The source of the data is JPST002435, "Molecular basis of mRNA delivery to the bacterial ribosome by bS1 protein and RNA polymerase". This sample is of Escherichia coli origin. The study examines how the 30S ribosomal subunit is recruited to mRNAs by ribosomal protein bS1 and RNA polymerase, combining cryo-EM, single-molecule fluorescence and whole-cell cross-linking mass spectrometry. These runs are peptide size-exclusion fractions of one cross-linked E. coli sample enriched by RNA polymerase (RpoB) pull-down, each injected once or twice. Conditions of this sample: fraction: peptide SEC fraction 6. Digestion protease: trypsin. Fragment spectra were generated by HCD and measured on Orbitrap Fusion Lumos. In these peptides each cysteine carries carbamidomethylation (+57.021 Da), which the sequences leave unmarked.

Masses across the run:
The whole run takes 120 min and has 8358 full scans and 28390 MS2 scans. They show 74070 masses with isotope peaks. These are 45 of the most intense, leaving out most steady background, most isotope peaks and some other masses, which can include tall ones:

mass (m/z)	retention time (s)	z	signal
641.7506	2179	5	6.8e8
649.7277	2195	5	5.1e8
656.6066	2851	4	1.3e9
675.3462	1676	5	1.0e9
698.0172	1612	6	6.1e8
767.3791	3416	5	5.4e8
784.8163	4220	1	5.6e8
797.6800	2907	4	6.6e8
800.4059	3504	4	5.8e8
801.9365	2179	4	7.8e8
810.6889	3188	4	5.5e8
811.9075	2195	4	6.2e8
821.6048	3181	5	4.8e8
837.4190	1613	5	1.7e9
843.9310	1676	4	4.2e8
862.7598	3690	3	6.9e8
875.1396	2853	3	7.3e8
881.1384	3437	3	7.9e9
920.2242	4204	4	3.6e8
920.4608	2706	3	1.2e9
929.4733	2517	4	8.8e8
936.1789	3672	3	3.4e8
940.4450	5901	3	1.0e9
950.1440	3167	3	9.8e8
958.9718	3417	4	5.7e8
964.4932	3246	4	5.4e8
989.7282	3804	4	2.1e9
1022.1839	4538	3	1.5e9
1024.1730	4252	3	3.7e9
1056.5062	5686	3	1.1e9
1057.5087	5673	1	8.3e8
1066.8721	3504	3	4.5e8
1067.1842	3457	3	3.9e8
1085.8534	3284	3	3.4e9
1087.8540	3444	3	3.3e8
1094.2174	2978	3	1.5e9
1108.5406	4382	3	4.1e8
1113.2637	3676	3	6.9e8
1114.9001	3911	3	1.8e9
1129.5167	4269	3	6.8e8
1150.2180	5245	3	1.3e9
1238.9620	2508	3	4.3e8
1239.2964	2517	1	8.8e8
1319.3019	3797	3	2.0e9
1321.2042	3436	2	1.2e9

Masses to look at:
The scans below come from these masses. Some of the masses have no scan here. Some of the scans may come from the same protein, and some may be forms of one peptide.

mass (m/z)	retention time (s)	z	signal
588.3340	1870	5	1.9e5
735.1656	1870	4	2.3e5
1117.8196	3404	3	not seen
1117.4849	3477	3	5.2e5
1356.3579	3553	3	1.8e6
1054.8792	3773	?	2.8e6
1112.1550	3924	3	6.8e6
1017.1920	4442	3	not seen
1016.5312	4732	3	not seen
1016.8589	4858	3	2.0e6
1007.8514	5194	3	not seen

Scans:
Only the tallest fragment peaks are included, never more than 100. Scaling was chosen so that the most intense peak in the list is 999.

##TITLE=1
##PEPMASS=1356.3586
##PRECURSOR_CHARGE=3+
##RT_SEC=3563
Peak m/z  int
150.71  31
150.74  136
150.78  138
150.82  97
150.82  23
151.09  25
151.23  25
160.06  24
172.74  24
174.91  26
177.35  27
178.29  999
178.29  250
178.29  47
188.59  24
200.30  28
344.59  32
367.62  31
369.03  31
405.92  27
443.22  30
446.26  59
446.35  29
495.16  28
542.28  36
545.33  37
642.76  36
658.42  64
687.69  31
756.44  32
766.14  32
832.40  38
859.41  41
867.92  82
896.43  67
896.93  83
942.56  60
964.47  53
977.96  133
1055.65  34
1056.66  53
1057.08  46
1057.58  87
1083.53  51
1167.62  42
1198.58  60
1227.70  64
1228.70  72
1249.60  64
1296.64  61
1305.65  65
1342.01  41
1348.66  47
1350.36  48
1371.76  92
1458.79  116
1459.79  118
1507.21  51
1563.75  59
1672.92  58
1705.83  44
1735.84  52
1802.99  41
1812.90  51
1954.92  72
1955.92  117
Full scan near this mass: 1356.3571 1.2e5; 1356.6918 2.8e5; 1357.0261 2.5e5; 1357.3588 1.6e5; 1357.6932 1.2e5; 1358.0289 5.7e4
Sequence: ISEETHHALTELSTNAGYPITETLSGSGDLGQVLVDAIK (confidence 90%)
Peak assignments: {"446.26": "y4", "542.28": "PITET internal", "545.33": "y5", "658.42": "y6", "832.40": "b15++", "859.41": "b16-NH3++", "867.92": "b16++", "896.43": "b17++", "896.93": "b17++ M+1", "942.56": "y9", "977.96": "b18++", "1055.65": "y10", "1057.08": "y21++", "1057.58": "y21++ M+1", "1227.70": "y12", "1228.70": "y12 M+1", "1296.64": "b24-NH3++", "1348.66": "b25++", "1350.36": "precursor-H2O+++", "1371.76": "y14", "1458.79": "y15", "1459.79": "y15 M+1", "1672.92": "y17", "1954.92": "b18", "1955.92": "b18 M+1"}

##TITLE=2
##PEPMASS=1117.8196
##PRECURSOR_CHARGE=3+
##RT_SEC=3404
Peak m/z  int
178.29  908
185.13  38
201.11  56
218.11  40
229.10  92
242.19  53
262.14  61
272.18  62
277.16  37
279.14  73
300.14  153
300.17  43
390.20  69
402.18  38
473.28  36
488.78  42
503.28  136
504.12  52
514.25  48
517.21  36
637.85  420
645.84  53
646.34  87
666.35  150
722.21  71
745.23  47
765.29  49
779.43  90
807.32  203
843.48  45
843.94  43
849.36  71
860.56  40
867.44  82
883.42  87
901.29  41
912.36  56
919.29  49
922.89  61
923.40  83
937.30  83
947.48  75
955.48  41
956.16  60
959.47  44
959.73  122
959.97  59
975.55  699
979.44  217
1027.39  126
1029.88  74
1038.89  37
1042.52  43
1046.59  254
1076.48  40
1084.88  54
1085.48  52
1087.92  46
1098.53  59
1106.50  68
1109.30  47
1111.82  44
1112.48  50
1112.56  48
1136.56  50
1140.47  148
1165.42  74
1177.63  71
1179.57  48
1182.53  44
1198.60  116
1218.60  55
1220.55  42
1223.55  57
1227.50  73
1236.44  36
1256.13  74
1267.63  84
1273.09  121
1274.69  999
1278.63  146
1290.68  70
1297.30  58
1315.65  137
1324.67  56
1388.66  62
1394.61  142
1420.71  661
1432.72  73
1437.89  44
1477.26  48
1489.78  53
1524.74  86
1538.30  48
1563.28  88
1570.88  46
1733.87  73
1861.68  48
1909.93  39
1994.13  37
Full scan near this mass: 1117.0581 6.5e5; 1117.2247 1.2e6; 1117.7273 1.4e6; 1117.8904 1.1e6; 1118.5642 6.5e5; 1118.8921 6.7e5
Sequence: MAAQDM(+15.99)TFDLSSDDDSDSQPMAPVLYLQDK as its M+1 isotope (confidence 98%)
Peak assignments: {"262.14": "y2", "300.14": "PMA internal", "390.20": "y3", "402.18": "b4", "473.28": "PVLY internal", "503.28": "y4", "517.21": "b5", "637.85": "y11++", "666.35": "y5", "765.29": "b7", "779.43": "y6", "912.36": "b8", "975.55": "y8", "1027.39": "b9", "1046.59": "y9", "1076.48": "b10-CH4SO", "1112.48": "a10", "1140.47": "b10", "1177.63": "y10", "1227.50": "b11", "1274.69": "y11", "1489.78": "y13", "1861.68": "b17"}

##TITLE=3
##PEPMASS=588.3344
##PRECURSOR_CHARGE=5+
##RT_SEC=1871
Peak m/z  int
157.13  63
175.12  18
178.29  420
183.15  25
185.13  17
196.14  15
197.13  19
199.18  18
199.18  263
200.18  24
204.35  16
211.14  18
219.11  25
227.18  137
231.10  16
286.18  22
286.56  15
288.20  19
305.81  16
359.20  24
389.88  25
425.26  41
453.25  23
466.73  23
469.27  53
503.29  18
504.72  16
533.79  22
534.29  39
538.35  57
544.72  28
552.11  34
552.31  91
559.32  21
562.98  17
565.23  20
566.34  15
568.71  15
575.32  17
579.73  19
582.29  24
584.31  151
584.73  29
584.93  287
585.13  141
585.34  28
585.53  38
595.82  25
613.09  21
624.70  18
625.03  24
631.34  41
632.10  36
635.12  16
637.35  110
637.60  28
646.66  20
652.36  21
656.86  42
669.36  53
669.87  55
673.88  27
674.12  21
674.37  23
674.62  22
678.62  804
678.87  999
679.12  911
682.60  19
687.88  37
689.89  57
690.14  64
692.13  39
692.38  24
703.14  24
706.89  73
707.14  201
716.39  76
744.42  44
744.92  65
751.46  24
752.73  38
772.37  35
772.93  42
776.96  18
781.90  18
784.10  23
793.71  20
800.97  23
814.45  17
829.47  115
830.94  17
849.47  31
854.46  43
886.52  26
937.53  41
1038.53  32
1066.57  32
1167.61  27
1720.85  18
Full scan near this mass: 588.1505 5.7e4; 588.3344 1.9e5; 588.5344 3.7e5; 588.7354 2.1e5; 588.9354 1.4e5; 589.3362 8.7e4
Sequence: LLSVLRPASGHVADALGITEGENVIHLR (confidence 99%)
Peak assignments: {"175.12": "y1", "199.18": "a2", "227.18": "b2", "288.20": "y2", "389.88": "y10+++", "425.26": "y3", "469.27": "y8++", "533.79": "y9++", "538.35": "y4", "566.34": "b11++", "584.31": "y10++", "584.73": "precursor-H2O^5", "584.93": "precursor-NH3^5", "585.13": "precursor-NH3^5 M+1", "585.34": "precursor-NH3^5 M+2", "585.53": "precursor-NH3^5 M+3", "624.70": "b19+++", "625.03": "b19+++ M+1", "669.36": "y12++", "669.87": "y12++ M+1", "744.42": "b15++", "744.92": "b15++ M+1", "751.46": "y6", "752.73": "y22+++", "800.97": "b16++", "829.47": "b17++", "854.46": "y16++", "937.53": "y8", "1066.57": "y9", "1167.61": "y10"}

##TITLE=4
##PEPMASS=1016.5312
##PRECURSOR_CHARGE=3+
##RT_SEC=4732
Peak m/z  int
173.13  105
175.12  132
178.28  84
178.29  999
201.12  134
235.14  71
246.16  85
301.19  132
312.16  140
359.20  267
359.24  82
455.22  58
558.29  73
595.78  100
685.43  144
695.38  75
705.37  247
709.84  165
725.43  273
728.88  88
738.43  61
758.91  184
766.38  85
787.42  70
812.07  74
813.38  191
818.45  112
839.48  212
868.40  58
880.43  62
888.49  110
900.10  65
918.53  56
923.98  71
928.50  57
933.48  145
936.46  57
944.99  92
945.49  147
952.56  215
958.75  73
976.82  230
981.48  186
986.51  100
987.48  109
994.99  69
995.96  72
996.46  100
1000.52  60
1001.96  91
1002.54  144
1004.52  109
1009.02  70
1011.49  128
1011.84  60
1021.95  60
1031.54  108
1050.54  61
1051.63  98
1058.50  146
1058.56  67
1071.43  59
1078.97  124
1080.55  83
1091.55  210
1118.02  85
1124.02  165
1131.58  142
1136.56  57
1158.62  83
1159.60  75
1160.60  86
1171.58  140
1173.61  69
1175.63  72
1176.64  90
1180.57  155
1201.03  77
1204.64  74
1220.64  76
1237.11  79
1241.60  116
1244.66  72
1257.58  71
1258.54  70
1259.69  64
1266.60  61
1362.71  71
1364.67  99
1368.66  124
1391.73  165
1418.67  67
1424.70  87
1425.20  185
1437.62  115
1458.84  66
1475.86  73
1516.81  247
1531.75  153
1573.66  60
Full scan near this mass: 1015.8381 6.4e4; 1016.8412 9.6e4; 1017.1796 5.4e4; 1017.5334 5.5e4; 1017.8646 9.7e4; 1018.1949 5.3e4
Sequence: ELAEFAASLVQPGETIFIENGSSNALLAR (confidence 90%)
Peak assignments: {"175.12": "y1", "246.16": "y2", "359.24": "y3", "888.49": "y9", "944.99": "y18++", "945.49": "y18++ M+1", "1000.52": "y19-NH3++", "1002.54": "y10", "1009.02": "y19++", "1031.54": "b10", "1058.56": "y20++", "1131.58": "y11", "1158.62": "y22++", "1159.60": "b11", "1160.60": "b11 M+1", "1220.64": "y24-H2O++", "1244.66": "y12", "1391.73": "y13"}

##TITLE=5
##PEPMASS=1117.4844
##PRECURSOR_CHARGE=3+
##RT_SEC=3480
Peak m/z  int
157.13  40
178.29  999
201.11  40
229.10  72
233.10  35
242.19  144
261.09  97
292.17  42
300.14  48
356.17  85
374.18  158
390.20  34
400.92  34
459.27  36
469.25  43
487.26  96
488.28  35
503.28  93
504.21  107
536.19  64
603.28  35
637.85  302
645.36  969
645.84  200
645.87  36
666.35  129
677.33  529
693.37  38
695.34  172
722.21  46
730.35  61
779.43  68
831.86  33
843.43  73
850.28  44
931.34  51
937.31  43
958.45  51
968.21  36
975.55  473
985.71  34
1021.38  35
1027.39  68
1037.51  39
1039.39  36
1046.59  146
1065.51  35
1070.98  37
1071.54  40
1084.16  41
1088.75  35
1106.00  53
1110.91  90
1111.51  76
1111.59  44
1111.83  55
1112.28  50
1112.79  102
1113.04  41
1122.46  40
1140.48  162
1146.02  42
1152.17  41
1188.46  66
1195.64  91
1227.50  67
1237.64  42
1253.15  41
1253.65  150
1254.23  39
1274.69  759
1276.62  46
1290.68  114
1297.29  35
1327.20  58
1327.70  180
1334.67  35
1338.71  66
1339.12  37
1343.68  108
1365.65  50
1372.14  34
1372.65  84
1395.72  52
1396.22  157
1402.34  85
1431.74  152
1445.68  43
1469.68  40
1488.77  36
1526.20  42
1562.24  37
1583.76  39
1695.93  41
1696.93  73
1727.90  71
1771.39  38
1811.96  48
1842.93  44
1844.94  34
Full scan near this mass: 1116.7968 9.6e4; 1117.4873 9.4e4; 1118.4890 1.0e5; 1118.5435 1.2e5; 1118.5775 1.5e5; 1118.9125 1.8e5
Sequence: MAAQDM(+15.99)TFDLSSDDDSDSQPMAPVLYLQDK (confidence 65%); else M(+15.99)AAQDMTFDLSSDDDSDSQPMAPVLYLQDK (confidence 20%)
Same sequence; the site is what is uncertain.
Peak assignments for the leading candidate: {"300.14": "PMA internal", "390.20": "y3", "488.28": "y8++", "503.28": "y4", "637.85": "y11++", "666.35": "y5", "779.43": "y6", "975.55": "y8", "1027.39": "b9", "1046.59": "y9", "1106.00": "y20++", "1122.46": "b10-H2O", "1140.48": "b10", "1227.50": "b11", "1274.69": "y11"}

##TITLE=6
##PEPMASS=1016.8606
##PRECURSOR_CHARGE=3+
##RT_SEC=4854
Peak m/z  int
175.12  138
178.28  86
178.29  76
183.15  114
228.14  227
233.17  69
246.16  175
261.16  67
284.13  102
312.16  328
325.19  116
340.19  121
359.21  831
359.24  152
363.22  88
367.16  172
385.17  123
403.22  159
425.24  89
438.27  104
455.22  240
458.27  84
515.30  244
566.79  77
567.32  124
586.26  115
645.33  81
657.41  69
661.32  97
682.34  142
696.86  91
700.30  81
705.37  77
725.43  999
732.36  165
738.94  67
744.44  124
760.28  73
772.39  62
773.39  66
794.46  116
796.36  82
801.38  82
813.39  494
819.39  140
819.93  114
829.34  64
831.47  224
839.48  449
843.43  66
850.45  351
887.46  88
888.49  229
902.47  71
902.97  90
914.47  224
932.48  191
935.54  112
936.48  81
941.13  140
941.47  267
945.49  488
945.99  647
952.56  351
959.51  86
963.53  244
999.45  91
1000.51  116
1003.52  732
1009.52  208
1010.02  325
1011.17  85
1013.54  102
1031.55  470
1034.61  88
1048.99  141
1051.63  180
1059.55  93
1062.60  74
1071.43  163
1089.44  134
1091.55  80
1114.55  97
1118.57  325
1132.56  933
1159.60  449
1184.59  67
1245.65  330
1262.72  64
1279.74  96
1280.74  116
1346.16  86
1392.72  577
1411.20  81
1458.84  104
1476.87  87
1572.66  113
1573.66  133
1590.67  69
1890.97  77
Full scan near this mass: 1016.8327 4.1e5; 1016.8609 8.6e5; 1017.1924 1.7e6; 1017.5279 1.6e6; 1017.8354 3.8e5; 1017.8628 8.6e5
Relative to scan 4, the neutral mass is about 0.99 Da heavier. The peaks in common include scan 4's b10, b11, y1, y2, y3 and y9. Moved by the same mass, divided by the ion's charge: scan 4's y10 to 1003.52, y11 to 1132.56, y12 to 1245.65, y13 to 1392.72, y18++ to 945.49.
Sequence: ELAEFAASLVQPGETIFIEN(+0.98)GSSNALLAR (confidence 98%)
Peak assignments: {"175.12": "y1", "246.16": "y2", "284.13": "PGE internal", "325.19": "VQP internal", "359.24": "y3", "385.17": "PGET internal", "438.27": "LVQP internal", "566.79": "y11++", "645.33": "PGETIF internal", "657.41": "y6", "661.32": "b6", "696.86": "y13++", "732.36": "b7", "744.44": "y7", "801.38": "b8-H2O", "819.39": "b8", "831.47": "y8", "888.49": "y9", "914.47": "b9-H2O", "932.48": "b9", "936.48": "y18-H2O++", "945.49": "y18++", "945.99": "y18++ M+1", "1000.51": "y19-H2O++", "1003.52": "y10", "1009.52": "y19++", "1010.02": "y19++ M+1", "1013.54": "b10-H2O", "1031.55": "b10", "1114.55": "y11-H2O", "1132.56": "y11", "1159.60": "b11", "1245.65": "y12", "1392.72": "y13"}

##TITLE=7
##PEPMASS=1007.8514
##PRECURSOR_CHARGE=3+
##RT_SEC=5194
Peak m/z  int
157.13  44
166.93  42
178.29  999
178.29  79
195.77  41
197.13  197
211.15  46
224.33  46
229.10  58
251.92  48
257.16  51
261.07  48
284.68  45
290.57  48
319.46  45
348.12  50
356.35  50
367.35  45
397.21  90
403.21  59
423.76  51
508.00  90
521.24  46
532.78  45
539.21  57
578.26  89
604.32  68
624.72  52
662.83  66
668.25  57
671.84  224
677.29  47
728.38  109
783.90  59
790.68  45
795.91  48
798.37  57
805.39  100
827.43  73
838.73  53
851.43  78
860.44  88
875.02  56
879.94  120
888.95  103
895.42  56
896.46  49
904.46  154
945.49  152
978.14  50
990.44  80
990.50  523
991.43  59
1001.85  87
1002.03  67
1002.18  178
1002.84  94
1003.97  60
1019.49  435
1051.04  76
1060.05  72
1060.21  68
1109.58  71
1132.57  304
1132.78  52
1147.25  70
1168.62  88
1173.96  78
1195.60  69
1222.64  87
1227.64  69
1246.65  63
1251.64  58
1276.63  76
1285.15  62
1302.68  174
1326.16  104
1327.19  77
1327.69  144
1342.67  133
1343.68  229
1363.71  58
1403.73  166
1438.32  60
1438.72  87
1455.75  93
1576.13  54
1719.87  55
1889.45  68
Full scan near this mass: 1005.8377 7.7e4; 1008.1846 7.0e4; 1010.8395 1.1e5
Sequence: VSLIHVDVNYSDLYTGLIDVNLGDMQK (confidence 90%)
Peak assignments: {"257.16": "y2-H2O", "521.24": "y4", "578.26": "y5", "662.83": "b12-H2O++", "671.84": "b12++", "728.38": "b13++", "783.90": "y14++", "805.39": "y7", "851.43": "b15-H2O++", "860.44": "b15++", "879.94": "b16-H2O++", "888.95": "b16++", "904.46": "y8", "945.49": "b17++", "1001.85": "precursor-H2O+++", "1002.03": "b18++", "1002.18": "precursor-NH3+++", "1019.49": "y9", "1132.57": "y10", "1222.64": "b22++", "1227.64": "b11", "1302.68": "y12", "1342.67": "b12", "1403.73": "y13", "1438.72": "b13-NH3", "1455.75": "b13", "1719.87": "b15"}

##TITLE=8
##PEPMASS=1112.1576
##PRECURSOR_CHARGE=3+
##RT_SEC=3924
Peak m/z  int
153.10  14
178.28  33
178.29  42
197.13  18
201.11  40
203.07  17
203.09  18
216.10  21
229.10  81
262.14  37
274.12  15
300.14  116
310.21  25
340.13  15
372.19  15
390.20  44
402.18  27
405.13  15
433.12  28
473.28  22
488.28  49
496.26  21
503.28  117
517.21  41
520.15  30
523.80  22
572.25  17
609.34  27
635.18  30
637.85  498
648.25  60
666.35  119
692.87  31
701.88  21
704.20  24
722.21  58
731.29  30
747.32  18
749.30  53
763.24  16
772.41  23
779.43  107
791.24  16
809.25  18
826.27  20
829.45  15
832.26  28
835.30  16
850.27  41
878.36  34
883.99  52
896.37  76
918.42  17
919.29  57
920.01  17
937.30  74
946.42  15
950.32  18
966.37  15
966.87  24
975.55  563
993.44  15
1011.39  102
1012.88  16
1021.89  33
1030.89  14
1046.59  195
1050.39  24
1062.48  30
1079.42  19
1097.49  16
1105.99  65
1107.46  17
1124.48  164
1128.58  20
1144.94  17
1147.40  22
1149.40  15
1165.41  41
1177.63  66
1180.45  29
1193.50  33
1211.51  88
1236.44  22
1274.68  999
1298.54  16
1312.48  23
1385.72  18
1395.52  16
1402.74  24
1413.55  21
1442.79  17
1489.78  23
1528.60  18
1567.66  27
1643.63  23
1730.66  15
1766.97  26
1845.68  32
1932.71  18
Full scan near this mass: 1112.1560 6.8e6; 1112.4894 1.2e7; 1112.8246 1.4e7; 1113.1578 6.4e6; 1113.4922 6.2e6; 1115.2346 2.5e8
Sequence: MAAQDMTFDLSSDDDSDSQPMAPVLYLQDK (confidence 99%)
Peak assignments: {"197.13": "PV internal", "201.11": "PM-CO internal", "203.07": "SD internal", "203.09": "b2", "216.10": "SQ internal", "229.10": "PM internal", "262.14": "y2", "274.12": "b3", "300.14": "PMA internal", "310.21": "PVL internal", "372.19": "y3-H2O", "390.20": "y3", "402.18": "b4", "405.13": "SSDD internal", "433.12": "SDDD internal", "473.28": "PVLY internal", "488.28": "y8++", "496.26": "PMAPV internal", "503.28": "y4", "517.21": "b5", "523.80": "y9++", "609.34": "PMAPVL internal", "637.85": "y11++", "648.25": "b6", "666.35": "y5", "692.87": "y12-H2O++", "701.88": "y12++", "731.29": "b7-H2O", "749.30": "b7", "779.43": "y6", "878.36": "b8-H2O", "896.37": "b8", "975.55": "y8", "1011.39": "b9", "1046.59": "y9", "1062.48": "y19++", "1097.49": "y20-NH3++", "1105.99": "y20++", "1124.48": "b10", "1177.63": "y10", "1193.50": "b11-H2O", "1211.51": "b11", "1274.68": "y11", "1298.54": "b12", "1385.72": "y12-NH3", "1402.74": "y12", "1489.78": "y13", "1528.60": "b14", "1643.63": "b15", "1730.66": "b16", "1845.68": "b17", "1932.71": "b18"}

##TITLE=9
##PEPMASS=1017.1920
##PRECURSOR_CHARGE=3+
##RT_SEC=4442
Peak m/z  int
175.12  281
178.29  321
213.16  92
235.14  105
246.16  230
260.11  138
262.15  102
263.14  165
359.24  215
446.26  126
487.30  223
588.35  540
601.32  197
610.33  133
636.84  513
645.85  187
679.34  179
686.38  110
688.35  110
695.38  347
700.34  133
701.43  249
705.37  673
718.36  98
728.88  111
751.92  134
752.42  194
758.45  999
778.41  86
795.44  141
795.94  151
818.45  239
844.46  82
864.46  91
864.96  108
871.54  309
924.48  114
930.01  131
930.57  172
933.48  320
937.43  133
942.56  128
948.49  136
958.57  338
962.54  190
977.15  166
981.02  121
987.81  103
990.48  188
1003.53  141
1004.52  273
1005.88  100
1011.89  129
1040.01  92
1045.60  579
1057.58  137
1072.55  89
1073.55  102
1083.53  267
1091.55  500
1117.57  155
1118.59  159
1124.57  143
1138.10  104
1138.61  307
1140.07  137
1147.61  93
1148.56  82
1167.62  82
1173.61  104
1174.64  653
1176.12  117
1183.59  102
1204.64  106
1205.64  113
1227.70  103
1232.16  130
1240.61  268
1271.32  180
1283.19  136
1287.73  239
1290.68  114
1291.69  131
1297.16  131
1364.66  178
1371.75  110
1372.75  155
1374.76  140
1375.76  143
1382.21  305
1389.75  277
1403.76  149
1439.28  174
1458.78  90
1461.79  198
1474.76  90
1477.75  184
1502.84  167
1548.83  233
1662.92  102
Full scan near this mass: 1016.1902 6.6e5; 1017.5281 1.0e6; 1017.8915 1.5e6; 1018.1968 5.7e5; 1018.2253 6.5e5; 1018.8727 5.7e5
Compared with scan 1, this peptide measures about 1017.50 Da lighter. The peaks in common include that scan's y4, y9, y12, y14 and y15. Moved by the same mass: scan 1's b18 to 937.43 (b9 here).
Sequence: TELSTNAGYPITETLSGSGDLGQVLVDAIK (confidence 75%)
Peak assignments: {"446.26": "y4", "686.38": "y14++", "937.43": "b9", "942.56": "y9", "1138.61": "y22++", "1227.70": "y12", "1371.75": "y14", "1372.75": "y14 M+1", "1458.78": "y15", "1474.76": "y29++"}

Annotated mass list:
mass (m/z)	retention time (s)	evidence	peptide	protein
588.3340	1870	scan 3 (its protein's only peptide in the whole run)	LLSVLRPASGHVADALGITEGENVIHLR	phnF (rests on one peptide)
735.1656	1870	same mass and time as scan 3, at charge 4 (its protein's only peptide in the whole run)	LLSVLRPASGHVADALGITEGENVIHLR	phnF (rests on one peptide)
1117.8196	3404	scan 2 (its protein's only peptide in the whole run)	MAAQDM(+15.99)TFDLSSDDDSDSQPMAPVLYLQDK as its M+1 isotope	rpoH (rests on one peptide)
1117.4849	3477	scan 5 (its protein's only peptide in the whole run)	MAAQDM(+15.99)TFDLSSDDDSDSQPMAPVLYLQDK (site uncertain)	rpoH (rests on one peptide)
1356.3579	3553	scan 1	ISEETHHALTELSTNAGYPITETLSGSGDLGQVLVDAIK	uspA
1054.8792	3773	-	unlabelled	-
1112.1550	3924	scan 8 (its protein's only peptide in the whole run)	MAAQDMTFDLSSDDDSDSQPMAPVLYLQDK	rpoH (rests on one peptide)
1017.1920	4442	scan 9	TELSTNAGYPITETLSGSGDLGQVLVDAIK (uncertain)	uspA, if the peptide is right
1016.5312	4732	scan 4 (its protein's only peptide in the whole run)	ELAEFAASLVQPGETIFIENGSSNALLAR	yciT (rests on one peptide)
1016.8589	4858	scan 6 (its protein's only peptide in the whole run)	ELAEFAASLVQPGETIFIEN(+0.98)GSSNALLAR	yciT (rests on one peptide)
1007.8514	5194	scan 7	VSLIHVDVNYSDLYTGLIDVNLGDMQK	uspA

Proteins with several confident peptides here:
- Scans 1 and 7: 2 peptides of Universal stress protein A (uspA, P0AED2). These scans cover residues 34-60 and 62-100 of its 144 residues. Scan 9 may belong here too.